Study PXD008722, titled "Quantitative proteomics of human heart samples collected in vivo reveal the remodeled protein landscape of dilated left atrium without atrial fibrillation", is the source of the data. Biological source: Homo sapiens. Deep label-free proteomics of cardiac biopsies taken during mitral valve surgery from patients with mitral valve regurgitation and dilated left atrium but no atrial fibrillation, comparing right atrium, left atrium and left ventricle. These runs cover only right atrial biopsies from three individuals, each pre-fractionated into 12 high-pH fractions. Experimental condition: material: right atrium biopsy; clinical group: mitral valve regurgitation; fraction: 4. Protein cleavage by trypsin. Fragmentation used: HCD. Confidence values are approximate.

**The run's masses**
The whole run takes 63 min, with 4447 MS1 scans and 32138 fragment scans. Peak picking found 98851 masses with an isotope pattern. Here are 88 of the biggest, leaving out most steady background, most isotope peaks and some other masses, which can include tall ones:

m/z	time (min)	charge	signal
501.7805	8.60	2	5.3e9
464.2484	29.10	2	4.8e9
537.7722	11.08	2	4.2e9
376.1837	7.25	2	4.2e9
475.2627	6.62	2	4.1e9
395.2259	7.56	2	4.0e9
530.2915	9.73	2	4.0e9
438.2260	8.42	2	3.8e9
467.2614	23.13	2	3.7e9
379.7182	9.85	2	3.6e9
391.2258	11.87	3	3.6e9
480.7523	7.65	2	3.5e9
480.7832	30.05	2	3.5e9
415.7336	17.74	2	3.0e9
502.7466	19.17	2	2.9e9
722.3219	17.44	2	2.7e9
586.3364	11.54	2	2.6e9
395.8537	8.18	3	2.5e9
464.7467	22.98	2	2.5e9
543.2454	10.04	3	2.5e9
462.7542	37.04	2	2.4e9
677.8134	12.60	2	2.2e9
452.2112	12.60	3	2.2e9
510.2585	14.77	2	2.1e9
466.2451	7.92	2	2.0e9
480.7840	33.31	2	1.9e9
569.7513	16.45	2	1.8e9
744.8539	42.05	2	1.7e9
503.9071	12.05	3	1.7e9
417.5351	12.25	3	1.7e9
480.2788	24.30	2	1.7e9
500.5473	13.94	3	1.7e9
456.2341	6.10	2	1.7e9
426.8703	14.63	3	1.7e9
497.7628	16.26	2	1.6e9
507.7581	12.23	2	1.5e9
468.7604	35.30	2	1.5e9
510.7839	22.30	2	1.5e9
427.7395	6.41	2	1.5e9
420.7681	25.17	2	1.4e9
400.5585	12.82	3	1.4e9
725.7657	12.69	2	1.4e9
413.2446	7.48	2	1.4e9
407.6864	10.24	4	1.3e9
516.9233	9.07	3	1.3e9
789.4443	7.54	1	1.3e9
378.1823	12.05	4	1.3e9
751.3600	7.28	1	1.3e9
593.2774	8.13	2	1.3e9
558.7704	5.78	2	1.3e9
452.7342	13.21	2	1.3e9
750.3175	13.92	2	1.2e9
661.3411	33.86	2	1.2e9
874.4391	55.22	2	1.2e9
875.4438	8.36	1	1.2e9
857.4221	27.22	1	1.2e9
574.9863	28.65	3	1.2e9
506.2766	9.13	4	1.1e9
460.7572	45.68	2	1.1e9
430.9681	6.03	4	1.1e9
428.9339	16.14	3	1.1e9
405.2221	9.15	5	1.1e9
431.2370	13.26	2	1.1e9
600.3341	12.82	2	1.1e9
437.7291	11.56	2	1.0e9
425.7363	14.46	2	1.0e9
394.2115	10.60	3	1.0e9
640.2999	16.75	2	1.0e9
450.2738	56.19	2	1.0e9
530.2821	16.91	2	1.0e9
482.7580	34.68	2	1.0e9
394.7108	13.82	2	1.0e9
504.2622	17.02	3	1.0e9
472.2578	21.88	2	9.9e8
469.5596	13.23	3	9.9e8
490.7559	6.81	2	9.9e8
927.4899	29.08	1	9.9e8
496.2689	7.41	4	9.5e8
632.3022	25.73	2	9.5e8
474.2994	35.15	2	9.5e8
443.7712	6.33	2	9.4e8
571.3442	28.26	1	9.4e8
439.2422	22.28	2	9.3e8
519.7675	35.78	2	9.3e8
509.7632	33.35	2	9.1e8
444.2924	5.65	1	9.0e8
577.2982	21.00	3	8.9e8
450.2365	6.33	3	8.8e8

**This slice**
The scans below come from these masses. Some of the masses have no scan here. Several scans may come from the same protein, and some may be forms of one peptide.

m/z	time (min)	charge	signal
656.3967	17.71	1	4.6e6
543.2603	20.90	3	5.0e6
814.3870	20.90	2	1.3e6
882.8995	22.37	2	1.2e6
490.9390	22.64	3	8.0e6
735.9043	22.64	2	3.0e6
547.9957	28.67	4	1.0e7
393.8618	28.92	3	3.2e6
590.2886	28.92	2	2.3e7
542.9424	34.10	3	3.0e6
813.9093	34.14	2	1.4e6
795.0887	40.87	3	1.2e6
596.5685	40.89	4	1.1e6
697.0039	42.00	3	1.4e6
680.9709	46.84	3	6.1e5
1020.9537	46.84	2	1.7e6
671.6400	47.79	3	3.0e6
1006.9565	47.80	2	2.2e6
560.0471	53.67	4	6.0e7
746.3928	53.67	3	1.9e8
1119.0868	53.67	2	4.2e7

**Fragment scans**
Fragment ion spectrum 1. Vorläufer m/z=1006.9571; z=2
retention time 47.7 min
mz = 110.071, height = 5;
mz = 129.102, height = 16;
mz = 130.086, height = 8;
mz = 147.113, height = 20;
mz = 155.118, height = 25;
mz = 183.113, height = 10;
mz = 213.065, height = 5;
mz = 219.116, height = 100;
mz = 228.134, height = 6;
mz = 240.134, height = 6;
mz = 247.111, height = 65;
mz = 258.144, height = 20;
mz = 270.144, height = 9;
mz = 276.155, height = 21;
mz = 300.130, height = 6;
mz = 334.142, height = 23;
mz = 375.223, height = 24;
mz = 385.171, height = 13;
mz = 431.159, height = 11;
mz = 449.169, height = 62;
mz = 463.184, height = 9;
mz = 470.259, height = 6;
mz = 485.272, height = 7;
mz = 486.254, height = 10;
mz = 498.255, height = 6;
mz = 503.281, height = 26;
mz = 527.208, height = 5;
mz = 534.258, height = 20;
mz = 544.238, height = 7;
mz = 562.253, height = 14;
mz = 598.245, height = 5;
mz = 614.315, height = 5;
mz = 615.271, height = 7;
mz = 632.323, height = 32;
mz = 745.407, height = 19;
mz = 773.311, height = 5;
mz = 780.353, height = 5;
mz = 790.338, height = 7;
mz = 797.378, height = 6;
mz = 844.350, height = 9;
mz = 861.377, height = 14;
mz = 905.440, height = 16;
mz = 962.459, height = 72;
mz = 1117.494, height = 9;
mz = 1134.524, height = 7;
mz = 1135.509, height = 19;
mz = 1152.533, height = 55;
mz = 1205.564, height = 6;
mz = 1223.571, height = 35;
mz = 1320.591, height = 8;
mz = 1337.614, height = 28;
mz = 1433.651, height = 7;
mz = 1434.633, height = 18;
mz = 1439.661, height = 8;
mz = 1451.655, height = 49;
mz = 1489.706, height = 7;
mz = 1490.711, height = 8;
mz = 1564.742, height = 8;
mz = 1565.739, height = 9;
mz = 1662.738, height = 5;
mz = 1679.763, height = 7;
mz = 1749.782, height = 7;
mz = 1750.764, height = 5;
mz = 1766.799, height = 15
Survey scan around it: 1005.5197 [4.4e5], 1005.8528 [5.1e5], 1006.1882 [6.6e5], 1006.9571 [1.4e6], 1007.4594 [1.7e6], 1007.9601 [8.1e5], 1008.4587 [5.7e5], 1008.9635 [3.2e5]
Ion assignments:
  129.102 y1-H2O
  130.086 y1-NH3
  147.113 y1
  183.113 b2-CH4SO
  219.116 a2
  228.134 int(IN)
  247.111 b2
  258.144 y2-H2O
  270.144 b3-CH4SO
  276.155 y2
  300.130 int(NNA)
  334.142 b3
  375.223 y3
  385.171 b4-CH4SO
  431.159 b4-H2O
  449.169 b4
  470.259 int(LEQV)
  485.272 y4-H2O
  486.254 y4-NH3
  498.255 b5-CH4SO
  503.281 y4
  534.258 a5
  544.238 b5-H2O
  562.253 b5
  614.315 y5-H2O
  632.323 y5
  745.407 y6
  773.311 b7-NH3
  790.338 b7
  797.378 b8-CH4SO
  844.350 b8-NH3
  861.377 b8
  905.440 y7
  962.459 y8
  1134.524 y9-H2O
  1135.509 y9-NH3
  1152.533 y9
  1205.564 y10-H2O
  1223.571 y10
  1320.591 y11-NH3
  1337.614 y11
  1433.651 y12-H2O
  1434.633 y12-NH3
  1451.655 y12
  1564.742 y13
  1565.739 y13 M+1
  1662.738 y14-NH3
  1679.763 y14
  1749.782 y15-NH3
  1766.799 y15
Sequences that fit: {"M[Oxidation]VSDINNAW[Trp->Kynurenin]GC[Carbamidomethyl]LEQVEK": "90%"}

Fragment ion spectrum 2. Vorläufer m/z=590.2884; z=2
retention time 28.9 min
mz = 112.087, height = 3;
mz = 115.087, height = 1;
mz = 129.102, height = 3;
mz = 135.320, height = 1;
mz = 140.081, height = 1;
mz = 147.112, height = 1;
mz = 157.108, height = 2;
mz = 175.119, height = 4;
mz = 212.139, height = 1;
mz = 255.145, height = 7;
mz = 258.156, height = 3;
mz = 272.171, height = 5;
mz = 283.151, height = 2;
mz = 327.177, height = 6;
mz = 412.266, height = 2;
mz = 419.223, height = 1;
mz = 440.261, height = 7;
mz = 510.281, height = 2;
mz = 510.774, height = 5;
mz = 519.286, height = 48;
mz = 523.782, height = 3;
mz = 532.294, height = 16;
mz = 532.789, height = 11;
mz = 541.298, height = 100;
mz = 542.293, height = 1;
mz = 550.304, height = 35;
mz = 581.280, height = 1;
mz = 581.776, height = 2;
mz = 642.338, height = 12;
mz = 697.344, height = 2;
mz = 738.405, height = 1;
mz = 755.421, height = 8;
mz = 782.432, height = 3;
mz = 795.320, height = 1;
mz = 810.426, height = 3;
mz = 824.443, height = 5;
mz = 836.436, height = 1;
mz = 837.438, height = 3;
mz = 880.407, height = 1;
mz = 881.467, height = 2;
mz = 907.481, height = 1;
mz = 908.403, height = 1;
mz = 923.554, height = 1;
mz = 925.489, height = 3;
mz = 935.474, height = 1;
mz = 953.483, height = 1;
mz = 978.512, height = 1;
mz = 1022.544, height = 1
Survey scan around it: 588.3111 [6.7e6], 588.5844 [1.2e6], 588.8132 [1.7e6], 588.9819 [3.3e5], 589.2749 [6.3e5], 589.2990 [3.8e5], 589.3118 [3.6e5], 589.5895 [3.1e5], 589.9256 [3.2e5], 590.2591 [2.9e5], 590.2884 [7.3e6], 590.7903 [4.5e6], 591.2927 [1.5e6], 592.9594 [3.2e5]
Ion assignments:
  112.087 imm R-NH3
  157.108 y1-H2O
  175.119 y1
  255.145 y2-NH3
  258.156 b2
  272.171 y2
  327.177 b3-H3PO4
  440.261 b4-H3PO4
  541.298 prec-H3PO4^2+
  581.280 prec-H2O^2+
  581.776 prec-NH3^2+
  642.338 y5
  697.344 b6-H3PO4
  755.421 y6
  795.320 b6
  810.426 b7-H3PO4
  824.443 y7-H3PO4
  880.407 a7
  907.481 b8-H3PO4
  908.403 b7
  925.489 y8-H3PO4
Sequences that fit: {"RTS[Phospho]LPC[Carbamidomethyl]IPR": "99%"}

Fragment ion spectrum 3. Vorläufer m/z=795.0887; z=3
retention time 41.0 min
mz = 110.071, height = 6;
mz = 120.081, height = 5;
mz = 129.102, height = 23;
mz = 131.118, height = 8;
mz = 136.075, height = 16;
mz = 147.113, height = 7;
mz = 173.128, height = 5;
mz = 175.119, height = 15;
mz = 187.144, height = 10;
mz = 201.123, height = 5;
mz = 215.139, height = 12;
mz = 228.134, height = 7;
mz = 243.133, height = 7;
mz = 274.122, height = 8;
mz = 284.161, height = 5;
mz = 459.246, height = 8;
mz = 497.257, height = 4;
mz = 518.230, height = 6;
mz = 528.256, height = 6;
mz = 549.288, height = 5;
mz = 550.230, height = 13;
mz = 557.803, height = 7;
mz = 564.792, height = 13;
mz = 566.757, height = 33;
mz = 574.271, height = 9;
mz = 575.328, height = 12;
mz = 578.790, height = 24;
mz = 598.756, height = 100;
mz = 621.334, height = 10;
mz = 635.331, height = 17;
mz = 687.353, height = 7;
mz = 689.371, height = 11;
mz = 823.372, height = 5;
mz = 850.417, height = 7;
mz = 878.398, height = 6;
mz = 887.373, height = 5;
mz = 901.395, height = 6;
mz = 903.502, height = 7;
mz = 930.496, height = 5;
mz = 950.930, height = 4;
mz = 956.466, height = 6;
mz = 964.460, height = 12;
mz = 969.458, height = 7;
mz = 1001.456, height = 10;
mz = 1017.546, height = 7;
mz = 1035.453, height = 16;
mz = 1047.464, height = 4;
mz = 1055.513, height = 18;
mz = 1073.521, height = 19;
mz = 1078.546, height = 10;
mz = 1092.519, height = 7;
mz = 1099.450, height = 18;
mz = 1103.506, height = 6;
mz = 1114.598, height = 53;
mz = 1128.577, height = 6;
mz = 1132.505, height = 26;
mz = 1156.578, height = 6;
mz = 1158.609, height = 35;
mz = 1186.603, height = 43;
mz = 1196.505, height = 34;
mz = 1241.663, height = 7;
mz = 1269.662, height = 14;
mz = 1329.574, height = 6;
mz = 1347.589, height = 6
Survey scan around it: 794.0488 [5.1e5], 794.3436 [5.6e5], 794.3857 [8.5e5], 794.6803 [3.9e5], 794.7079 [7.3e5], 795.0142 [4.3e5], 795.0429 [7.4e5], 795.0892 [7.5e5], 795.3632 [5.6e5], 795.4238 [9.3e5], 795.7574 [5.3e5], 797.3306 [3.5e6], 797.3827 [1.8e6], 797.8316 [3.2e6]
Ion assignments:
  110.071 imm H
  120.081 imm F
  136.075 imm Y
  175.119 y1
  284.161 b5-H2O^2+
  497.257 b8^2+
  549.288 y10-NH3^2+
  557.803 y10^2+
  575.328 y5
  578.790 b9^2+
  635.331 b10^2+
  689.371 y6
  903.502 y8
  1017.546 y9
  1078.546 y18^2+
  1114.598 y10
  1128.577 a9
  1156.578 b9
  1241.663 a10
  1269.662 b10
Sequences that fit: {"KVIEDRDHYIPNTLNPVFGR": "90%"}

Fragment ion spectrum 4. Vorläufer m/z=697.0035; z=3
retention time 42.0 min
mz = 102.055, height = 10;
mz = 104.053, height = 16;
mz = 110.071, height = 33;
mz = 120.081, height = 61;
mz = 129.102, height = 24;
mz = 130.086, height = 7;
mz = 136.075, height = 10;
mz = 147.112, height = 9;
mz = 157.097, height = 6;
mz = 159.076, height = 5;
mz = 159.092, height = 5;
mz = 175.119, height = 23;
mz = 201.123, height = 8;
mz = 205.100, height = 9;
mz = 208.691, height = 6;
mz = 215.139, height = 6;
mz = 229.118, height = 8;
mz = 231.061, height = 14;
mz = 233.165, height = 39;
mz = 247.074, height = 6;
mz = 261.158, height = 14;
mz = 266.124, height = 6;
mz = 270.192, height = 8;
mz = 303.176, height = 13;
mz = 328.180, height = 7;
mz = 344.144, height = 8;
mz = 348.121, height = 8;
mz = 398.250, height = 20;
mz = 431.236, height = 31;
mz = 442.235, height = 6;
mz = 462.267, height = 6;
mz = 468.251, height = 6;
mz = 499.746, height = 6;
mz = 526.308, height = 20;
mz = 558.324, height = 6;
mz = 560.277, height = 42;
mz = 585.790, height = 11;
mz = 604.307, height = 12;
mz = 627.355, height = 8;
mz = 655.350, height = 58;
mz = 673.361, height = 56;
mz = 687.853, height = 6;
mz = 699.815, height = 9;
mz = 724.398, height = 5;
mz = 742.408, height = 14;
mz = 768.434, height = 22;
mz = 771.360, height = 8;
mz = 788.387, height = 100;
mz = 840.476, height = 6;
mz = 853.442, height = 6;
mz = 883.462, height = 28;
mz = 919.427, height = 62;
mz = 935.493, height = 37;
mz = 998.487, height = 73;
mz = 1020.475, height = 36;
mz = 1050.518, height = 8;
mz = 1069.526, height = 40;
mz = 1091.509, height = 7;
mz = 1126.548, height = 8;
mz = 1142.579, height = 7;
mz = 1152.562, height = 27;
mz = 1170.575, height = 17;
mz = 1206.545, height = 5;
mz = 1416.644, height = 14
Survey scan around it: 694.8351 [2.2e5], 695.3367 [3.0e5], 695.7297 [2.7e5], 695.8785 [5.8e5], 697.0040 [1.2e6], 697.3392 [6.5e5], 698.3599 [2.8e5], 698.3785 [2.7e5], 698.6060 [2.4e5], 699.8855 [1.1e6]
Ion assignments:
  102.055 imm E
  104.053 imm M
  175.119 y1
  201.123 int(LD-CO)
  229.118 int(LD)
  231.061 int(DD)
  247.074 int(MD)
  270.192 b2
  303.176 y2
  328.180 b5^2+
  344.144 int(LDD)
  348.121 int(TMD)
  398.250 b3
  431.236 y3
  442.235 b7^2+
  499.746 b8^2+
  526.308 b4
  560.277 y4
  585.790 b10^2+
  627.355 a5
  655.350 b5
  673.361 y5
  699.815 b12-H2O^2+
  768.434 b6
  771.360 y6-NH3
  788.387 y6
  883.462 b7
  919.427 y7
  998.487 b8
  1020.475 y8
  1069.526 b9
  1091.509 y9
  1142.579 a10
  1152.562 b10-H2O
  1170.575 b10
  1206.545 y10
  1416.644 b12
Sequences that fit: {"RLQQELDDATMDLEQQR": "99%"}

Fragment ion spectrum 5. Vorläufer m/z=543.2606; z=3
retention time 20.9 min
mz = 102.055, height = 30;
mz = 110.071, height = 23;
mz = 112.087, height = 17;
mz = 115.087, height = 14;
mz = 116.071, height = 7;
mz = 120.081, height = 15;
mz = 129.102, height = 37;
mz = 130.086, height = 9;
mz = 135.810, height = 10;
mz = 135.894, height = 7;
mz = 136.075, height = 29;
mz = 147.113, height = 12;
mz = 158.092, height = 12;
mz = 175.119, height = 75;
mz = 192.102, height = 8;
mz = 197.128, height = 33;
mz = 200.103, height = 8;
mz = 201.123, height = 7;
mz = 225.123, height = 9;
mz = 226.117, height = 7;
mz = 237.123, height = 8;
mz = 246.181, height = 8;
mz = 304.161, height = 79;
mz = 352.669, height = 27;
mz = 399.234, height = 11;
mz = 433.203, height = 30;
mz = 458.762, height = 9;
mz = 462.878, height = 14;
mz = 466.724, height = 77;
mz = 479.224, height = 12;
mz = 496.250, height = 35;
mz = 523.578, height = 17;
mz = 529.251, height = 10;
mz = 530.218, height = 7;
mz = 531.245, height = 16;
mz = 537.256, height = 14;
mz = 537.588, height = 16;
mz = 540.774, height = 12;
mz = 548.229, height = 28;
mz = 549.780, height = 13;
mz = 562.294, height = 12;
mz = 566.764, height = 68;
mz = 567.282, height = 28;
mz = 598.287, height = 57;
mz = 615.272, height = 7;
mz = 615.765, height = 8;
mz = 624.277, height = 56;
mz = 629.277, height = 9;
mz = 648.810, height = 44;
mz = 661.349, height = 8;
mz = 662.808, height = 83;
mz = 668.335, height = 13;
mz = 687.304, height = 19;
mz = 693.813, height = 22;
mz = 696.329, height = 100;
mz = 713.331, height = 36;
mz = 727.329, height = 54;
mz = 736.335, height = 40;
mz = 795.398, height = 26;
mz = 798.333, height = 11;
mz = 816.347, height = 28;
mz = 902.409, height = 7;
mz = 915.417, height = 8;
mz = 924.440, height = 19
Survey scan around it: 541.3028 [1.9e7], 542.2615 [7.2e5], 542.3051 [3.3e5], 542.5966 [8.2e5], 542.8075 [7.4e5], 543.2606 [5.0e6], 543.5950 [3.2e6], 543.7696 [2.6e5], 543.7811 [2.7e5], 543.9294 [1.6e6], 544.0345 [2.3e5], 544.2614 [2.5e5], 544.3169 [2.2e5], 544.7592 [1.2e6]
Ion assignments:
  102.055 imm E
  112.087 imm R-NH3
  158.092 y1-NH3
  175.119 y1
  197.128 a2
  225.123 b2
  304.161 y2
  352.669 y5^2+
  433.203 y3
  466.724 y7^2+
  479.224 b4-NH3
  496.250 b4
  530.218 y4-H2O
  531.245 y8^2+
  537.256 prec-H2O^3+
  537.588 prec-NH3^3+
  540.774 b9^2+
  548.229 y4
  566.764 y9^2+
  567.282 b5
  598.287 b10^2+
  615.272 y10-H2O^2+
  615.765 y10-NH3^2+
  624.277 y10^2+
  662.808 b11^2+
  668.335 a6
  687.304 y5-NH3
  693.813 y11-NH3^2+
  696.329 b6
  727.329 b12^2+
  795.398 b7
  816.347 y6-NH3
  915.417 y7-NH3
  924.440 b8
Sequences that fit: {"[Gln->pyro-Glu]-QLRDAEVERDEER": "99%"}

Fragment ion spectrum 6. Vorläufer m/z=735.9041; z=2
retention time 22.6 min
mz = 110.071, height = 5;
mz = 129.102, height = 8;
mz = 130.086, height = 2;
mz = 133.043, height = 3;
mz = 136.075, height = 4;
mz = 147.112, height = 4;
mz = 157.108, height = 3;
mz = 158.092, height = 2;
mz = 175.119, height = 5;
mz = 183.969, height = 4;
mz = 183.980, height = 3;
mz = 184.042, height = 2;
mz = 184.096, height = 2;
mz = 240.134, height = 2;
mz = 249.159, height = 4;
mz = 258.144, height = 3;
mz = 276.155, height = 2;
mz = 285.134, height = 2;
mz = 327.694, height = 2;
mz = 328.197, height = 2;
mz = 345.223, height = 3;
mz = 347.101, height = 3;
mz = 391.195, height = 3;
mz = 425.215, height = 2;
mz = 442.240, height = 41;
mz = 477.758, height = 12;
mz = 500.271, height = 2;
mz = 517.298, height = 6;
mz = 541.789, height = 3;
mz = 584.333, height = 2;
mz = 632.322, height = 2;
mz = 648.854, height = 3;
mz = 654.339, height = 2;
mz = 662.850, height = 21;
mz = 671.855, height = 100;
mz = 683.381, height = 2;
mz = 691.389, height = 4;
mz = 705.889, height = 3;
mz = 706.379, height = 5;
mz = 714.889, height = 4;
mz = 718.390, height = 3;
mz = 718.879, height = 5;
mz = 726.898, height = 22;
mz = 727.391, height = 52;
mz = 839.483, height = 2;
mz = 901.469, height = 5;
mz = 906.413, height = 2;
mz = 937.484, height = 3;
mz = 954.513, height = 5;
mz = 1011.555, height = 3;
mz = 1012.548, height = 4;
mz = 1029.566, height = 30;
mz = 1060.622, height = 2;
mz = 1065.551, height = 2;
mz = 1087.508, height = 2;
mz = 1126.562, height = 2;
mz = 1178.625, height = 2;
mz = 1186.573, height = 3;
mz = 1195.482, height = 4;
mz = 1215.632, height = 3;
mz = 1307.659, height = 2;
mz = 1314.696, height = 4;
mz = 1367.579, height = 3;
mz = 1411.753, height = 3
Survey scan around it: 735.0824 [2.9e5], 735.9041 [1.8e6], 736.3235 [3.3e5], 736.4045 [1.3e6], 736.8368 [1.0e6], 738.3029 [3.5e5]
Ion assignments:
  129.102 y1-H2O
  130.086 y1-NH3
  147.112 y1
  258.144 y2-H2O
  276.155 y2
  425.215 b4-NH3
  442.240 b4
  477.758 b8^2+
  500.271 y4-NH3
  517.298 y4
  541.789 b9^2+
  632.322 y5
  654.339 b11-NH3^2+
  662.850 b11^2+
  683.381 b6
  726.898 prec-H2O^2+
  727.391 prec-NH3^2+
  839.483 b7
  937.484 b8-NH3
  954.513 b8
  1011.555 y8-H2O
  1012.548 y8-NH3
  1029.566 y8
  1178.625 b10-NH3
  1215.632 y10
  1307.659 b11-NH3
  1314.696 y11
Sequences that fit: {"RVADQLRDQLEK": "99%"}

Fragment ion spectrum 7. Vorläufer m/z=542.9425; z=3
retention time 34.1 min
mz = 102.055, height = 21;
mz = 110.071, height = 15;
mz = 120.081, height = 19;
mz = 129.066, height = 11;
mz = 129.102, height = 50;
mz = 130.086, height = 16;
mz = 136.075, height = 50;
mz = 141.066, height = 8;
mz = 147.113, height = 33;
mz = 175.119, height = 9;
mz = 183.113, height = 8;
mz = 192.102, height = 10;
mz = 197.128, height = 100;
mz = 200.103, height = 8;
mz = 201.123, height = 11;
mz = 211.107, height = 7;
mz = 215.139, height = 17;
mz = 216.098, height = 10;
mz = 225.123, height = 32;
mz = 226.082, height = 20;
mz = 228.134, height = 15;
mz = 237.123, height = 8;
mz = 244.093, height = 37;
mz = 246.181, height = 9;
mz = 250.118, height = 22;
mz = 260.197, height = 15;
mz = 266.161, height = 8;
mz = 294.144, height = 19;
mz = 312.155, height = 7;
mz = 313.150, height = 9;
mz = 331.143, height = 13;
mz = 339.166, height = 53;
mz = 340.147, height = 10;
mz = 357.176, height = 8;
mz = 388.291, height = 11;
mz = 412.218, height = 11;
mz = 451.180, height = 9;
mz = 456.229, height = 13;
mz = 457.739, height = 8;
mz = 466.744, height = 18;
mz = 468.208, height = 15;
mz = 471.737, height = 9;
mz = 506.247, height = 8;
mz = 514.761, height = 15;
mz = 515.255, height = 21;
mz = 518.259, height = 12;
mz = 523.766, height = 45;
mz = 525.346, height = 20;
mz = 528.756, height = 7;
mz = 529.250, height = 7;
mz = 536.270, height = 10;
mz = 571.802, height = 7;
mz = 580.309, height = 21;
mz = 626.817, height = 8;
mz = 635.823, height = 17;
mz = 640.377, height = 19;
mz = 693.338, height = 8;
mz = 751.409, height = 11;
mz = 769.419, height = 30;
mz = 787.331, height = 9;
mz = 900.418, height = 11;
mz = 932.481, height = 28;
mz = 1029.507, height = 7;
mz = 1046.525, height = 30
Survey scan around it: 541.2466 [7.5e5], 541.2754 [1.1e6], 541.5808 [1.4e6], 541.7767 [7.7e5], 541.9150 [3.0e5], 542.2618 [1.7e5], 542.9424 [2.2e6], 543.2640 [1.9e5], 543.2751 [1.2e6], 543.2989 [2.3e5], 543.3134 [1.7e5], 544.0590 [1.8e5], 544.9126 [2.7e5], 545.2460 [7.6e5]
Ion assignments:
  102.055 imm E
  110.071 imm H
  129.102 y1-H2O
  130.086 y1-NH3
  136.075 imm Y
  147.113 y1
  197.128 a2
  216.098 int(NE-CO)
  225.123 b2
  226.082 int(NE-H2O)
  228.134 int(LN)
  244.093 int(NE)
  260.197 y2
  266.161 int(HK)
  339.166 b3
  357.176 int(LNE)
  388.291 y3
  451.180 b4-NH3
  457.739 y7-H2O^2+
  466.744 y7^2+
  468.208 b4
  514.761 y8-H2O^2+
  515.255 y8-NH3^2+
  523.766 y8^2+
  525.346 y4
  580.309 y9^2+
  635.823 y10-H2O^2+
  640.377 y5
  693.338 y11-NH3^2+
  751.409 y6-H2O
  769.419 y6
  932.481 y7
  1029.507 y8-NH3
  1046.525 y8
Sequences that fit: {"[Gln->pyro-Glu]-QLNEINYEDHKLK": "99%"}

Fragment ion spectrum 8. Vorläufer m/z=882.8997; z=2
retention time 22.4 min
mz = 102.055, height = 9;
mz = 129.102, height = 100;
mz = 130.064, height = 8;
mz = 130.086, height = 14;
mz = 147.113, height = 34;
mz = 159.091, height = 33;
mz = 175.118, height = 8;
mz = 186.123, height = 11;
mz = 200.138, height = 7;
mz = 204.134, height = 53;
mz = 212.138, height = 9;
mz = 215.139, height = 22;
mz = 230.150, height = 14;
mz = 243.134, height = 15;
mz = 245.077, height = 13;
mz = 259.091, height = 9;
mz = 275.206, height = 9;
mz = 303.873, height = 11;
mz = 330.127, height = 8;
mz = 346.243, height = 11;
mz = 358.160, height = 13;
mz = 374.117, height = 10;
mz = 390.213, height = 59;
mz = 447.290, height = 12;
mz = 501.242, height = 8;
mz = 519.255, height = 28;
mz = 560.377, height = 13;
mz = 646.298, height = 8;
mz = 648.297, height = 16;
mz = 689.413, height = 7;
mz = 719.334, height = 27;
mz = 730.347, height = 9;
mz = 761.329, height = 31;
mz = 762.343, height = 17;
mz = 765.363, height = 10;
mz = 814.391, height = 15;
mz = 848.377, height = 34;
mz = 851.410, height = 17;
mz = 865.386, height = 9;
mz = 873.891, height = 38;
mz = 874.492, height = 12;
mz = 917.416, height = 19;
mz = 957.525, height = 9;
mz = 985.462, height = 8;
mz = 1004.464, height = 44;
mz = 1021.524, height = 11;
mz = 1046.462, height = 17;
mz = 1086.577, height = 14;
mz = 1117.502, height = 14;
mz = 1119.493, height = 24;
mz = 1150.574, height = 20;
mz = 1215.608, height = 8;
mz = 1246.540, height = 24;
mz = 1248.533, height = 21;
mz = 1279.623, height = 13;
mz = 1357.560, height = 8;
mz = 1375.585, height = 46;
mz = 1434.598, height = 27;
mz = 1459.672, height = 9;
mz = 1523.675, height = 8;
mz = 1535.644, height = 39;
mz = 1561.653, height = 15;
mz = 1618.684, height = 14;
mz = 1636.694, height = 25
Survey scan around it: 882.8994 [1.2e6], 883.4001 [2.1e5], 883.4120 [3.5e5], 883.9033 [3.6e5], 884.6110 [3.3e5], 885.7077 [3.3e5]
Ion assignments:
  102.055 imm E
  129.102 y1-H2O
  130.086 y1-NH3
  147.113 y1
  159.091 imm W
  186.123 y2-H2O
  204.134 y2
  212.138 b2-H2O
  230.150 b2
  245.077 int(EN[Deamidated])
  259.091 int(EE)
  330.127 int(EAE)
  374.117 int(EEN[Deamidated])
  390.213 y3
  501.242 y4-H2O
  519.255 y4
  646.298 b6
  648.297 y5
  719.334 y6
  761.329 b7
  848.377 y7
  873.891 prec-H2O^2+
  917.416 b9
  1004.464 y9
  1046.462 b10
  1117.502 b11
  1119.493 y10
  1246.540 b12
  1248.533 y11
  1357.560 b13-H2O
  1375.585 b13
  1434.598 y13
  1535.644 y14
  1561.653 b14
  1618.684 b15
  1636.694 y15
Sequences that fit: {"KTTGEEN[Deamidated]GVEAEEWGK": "99%"}

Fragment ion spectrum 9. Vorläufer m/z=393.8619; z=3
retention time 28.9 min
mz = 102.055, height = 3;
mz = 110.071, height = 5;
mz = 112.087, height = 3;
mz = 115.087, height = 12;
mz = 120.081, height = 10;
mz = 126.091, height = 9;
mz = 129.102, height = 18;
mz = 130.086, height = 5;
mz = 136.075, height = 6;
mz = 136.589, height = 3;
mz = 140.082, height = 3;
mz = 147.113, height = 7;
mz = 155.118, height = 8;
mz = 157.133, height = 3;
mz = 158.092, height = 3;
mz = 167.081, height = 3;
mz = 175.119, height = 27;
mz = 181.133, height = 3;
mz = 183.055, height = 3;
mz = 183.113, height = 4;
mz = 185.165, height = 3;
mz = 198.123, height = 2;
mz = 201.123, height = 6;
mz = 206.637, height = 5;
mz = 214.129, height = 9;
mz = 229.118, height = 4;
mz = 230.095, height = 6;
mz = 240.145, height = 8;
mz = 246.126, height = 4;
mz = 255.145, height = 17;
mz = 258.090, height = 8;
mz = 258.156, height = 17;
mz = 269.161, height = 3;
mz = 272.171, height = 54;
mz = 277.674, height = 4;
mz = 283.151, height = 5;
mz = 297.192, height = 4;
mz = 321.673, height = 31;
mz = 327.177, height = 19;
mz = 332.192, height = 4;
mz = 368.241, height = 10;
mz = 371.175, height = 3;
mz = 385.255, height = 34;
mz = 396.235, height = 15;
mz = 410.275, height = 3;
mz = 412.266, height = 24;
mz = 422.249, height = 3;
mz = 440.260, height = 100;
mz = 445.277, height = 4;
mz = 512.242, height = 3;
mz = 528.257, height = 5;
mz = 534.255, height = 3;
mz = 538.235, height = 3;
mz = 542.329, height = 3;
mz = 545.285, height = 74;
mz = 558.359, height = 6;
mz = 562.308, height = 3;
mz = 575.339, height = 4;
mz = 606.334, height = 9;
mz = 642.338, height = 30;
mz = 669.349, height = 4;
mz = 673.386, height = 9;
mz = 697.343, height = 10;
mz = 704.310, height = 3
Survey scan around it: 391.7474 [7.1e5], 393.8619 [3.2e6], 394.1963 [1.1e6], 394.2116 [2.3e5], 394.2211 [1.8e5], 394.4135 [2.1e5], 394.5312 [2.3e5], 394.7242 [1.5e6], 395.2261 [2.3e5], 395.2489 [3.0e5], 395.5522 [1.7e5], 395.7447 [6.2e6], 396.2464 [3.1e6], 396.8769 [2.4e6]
Same neutral mass as scan 2, in a different charge state and at about the same time. Recurring here: that scan's b2, y1, y2 and y5.
Ion assignments:
  112.087 imm R-NH3
  136.589 y2^2+
  158.092 y1-NH3
  175.119 y1
  230.095 int(PC[Carbamidomethyl]-CO)
  240.145 b2-H2O
  255.145 y2-NH3
  258.090 int(PC[Carbamidomethyl])
  258.156 b2
  269.161 b5-H3PO4^2+
  272.171 y2
  321.673 y5^2+
  327.177 b3-H3PO4
  371.175 int(LPC[Carbamidomethyl])
  385.255 y3
  440.260 b4-H3PO4
  512.242 y8^2+
  528.257 y4-NH3
  538.235 b4
  545.285 y4
  642.338 y5
  697.343 b6-H3PO4
Sequences that fit: {"RTS[Phospho]LPC[Carbamidomethyl]IPR": "95%"}

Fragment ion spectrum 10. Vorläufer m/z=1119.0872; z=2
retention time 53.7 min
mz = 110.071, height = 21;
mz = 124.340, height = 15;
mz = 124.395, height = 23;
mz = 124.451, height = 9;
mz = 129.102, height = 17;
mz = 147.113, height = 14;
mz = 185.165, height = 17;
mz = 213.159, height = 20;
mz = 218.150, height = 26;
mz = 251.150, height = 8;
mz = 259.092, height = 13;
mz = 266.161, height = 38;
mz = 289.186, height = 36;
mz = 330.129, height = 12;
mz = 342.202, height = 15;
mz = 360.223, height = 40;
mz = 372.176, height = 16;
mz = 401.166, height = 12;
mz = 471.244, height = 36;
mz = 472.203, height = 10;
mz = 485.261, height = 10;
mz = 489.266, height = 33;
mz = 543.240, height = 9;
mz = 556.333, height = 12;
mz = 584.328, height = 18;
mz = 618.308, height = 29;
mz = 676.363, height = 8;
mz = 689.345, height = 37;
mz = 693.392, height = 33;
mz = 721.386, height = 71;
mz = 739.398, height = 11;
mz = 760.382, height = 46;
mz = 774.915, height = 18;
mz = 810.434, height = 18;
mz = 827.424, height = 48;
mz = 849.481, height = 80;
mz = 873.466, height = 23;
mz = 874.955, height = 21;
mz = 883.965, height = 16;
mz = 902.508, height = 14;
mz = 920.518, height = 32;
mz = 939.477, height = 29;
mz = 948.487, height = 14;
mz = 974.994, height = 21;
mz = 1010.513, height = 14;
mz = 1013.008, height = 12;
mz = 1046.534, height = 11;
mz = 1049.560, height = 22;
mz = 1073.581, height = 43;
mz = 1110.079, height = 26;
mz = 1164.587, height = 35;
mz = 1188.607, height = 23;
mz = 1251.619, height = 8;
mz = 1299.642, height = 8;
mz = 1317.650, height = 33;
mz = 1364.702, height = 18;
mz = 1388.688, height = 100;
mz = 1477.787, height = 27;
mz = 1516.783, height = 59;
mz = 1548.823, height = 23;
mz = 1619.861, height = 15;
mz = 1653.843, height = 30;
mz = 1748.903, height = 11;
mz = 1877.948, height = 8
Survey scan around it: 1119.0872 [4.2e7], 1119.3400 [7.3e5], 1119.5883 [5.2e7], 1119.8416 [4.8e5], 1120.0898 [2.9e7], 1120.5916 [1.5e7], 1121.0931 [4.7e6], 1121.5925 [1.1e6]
Ion assignments:
  110.071 imm H
  129.102 y1-H2O
  147.113 y1
  185.165 a2
  213.159 b2
  218.150 y2
  251.150 int(LH)
  259.092 int(EE)
  266.161 int(HK)
  289.186 y3
  330.129 int(AEE)
  342.202 b3
  360.223 y4
  372.176 int(LEE)
  401.166 int(AAEE)
  471.244 b4
  485.261 y10-NH3^2+
  489.266 y5
  556.333 a5
  584.328 b5
  618.308 y6
  689.345 y7
  693.392 a6
  721.386 b6
  739.398 b13^2+
  760.382 y8
  774.915 b14^2+
  810.434 b15^2+
  827.424 y16^2+
  849.481 b7
  873.466 y9
  874.955 b16^2+
  883.965 y17^2+
  902.508 b8-H2O
  920.518 b8
  939.477 b17^2+
  948.487 y18^2+
  974.994 b18^2+
  1010.513 b19^2+
  1013.008 y19^2+
  1049.560 b9
  1073.581 y11
  1110.079 prec-H2O^2+
  1164.587 b10
  1188.607 y12
  1251.619 b11
  1299.642 y13-H2O
  1317.650 y13
  1364.702 b12
  1388.688 y14
  1477.787 b13
  1516.783 y15
  1548.823 b14
  1619.861 b15
  1653.843 y16
  1748.903 b16
  1877.948 b17
Sequences that fit: {"VLEELHKAEDSLLAAEEAAAK": "99%"}

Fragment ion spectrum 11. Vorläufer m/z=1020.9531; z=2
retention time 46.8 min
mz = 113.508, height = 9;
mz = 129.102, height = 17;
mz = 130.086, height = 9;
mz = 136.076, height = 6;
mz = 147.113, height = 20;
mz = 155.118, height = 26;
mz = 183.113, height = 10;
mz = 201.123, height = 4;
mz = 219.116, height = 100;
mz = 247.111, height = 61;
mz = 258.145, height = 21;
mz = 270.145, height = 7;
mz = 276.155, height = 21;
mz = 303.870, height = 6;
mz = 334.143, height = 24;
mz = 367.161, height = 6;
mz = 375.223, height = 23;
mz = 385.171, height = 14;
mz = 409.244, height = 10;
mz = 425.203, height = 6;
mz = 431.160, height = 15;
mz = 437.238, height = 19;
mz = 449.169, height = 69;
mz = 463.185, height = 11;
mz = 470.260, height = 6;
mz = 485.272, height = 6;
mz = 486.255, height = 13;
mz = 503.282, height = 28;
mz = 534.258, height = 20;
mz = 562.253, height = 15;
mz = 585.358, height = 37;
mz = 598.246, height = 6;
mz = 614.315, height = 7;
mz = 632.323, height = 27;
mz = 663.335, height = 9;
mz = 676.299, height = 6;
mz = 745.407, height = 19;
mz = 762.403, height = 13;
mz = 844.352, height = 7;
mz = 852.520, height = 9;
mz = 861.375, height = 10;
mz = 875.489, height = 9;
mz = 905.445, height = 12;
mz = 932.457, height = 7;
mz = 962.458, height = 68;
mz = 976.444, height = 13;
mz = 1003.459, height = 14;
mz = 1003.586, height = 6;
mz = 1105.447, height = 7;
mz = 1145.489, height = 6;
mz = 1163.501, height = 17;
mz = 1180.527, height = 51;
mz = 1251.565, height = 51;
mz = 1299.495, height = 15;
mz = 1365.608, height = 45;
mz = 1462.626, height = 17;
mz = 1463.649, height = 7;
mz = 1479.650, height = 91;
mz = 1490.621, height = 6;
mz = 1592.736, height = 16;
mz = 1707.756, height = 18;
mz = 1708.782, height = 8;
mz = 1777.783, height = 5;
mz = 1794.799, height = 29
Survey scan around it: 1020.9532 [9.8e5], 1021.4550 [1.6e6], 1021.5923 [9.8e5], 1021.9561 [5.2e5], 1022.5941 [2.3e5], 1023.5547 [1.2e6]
Against scan 1, this peptide measures about 27.99 Da heavier. Shared peaks include that scan's y1, y2, y3, y4, y5, y6, y7 and y8. Shifted by that mass: that scan's y9 to 1180.527, y10 to 1251.565, y11 to 1365.608, y12 to 1479.650, y13 to 1592.736.
Ion assignments:
  129.102 y1-H2O
  130.086 y1-NH3
  147.113 y1
  183.113 b2-CH4SO
  219.116 a2
  247.111 b2
  258.145 y2-H2O
  270.145 b3-CH4SO
  276.155 y2
  334.143 b3
  375.223 y3
  385.171 b4-CH4SO
  431.160 b4-H2O
  449.169 b4
  470.260 int(LEQV)
  485.272 y4-H2O
  486.255 y4-NH3
  503.282 y4
  534.258 a5
  562.253 b5
  614.315 y5-H2O
  632.323 y5
  676.299 b6
  745.407 y6
  844.352 b8-NH3
  861.375 b8
  905.445 y7
  962.458 y8
  1163.501 y9-NH3
  1180.527 y9
  1251.565 y10
  1365.608 y11
  1462.626 y12-NH3
  1479.650 y12
  1592.736 y13
  1707.756 y14
  1794.799 y15
Sequences that fit: {"M[Oxidation]VSDINNAW[Dioxidation]GC[Carbamidomethyl]LEQVEK": "90%"}

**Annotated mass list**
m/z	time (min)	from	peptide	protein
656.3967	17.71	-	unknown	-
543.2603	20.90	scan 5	[Gln->pyro-Glu]-QLRDAEVERDEER	MYH14
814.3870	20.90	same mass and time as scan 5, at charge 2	[Gln->pyro-Glu]-QLRDAEVERDEER	MYH14
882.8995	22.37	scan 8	KTTGEEN[Deamidated]GVEAEEWGK	DNM1L
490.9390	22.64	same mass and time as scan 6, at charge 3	RVADQLRDQLEK	MYH14
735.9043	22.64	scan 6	RVADQLRDQLEK	MYH14
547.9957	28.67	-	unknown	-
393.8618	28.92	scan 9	RTS[Phospho]LPC[Carbamidomethyl]IPR	PDE3A
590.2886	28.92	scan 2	RTS[Phospho]LPC[Carbamidomethyl]IPR	PDE3A
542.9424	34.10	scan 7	[Gln->pyro-Glu]-QLNEINYEDHKLK	CFB
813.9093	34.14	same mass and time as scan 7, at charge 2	[Gln->pyro-Glu]-QLNEINYEDHKLK	CFB
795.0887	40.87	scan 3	KVIEDRDHYIPNTLNPVFGR	MYOF
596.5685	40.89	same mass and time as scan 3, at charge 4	KVIEDRDHYIPNTLNPVFGR	MYOF
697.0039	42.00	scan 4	RLQQELDDATMDLEQQR	MYH14
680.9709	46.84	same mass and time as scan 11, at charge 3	M[Oxidation]VSDINNAW[Dioxidation]GC[Carbamidomethyl]LEQVEK	ACTN1
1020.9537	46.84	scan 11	M[Oxidation]VSDINNAW[Dioxidation]GC[Carbamidomethyl]LEQVEK	ACTN1
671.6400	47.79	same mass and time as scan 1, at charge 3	M[Oxidation]VSDINNAW[Trp->Kynurenin]GC[Carbamidomethyl]LEQVEK	ACTN1
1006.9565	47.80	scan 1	M[Oxidation]VSDINNAW[Trp->Kynurenin]GC[Carbamidomethyl]LEQVEK	ACTN1
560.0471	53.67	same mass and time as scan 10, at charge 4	VLEELHKAEDSLLAAEEAAAK	TPM1
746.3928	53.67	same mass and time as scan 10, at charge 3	VLEELHKAEDSLLAAEEAAAK	TPM1
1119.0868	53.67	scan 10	VLEELHKAEDSLLAAEEAAAK	TPM1

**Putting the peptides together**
- Scans 4, 5 and 6: 3 peptides of Myosin-14 (MYH14, Q7Z406). These scans cover residues 1441-1457, 1614-1626 and 1880-1891 of its 1995 residues.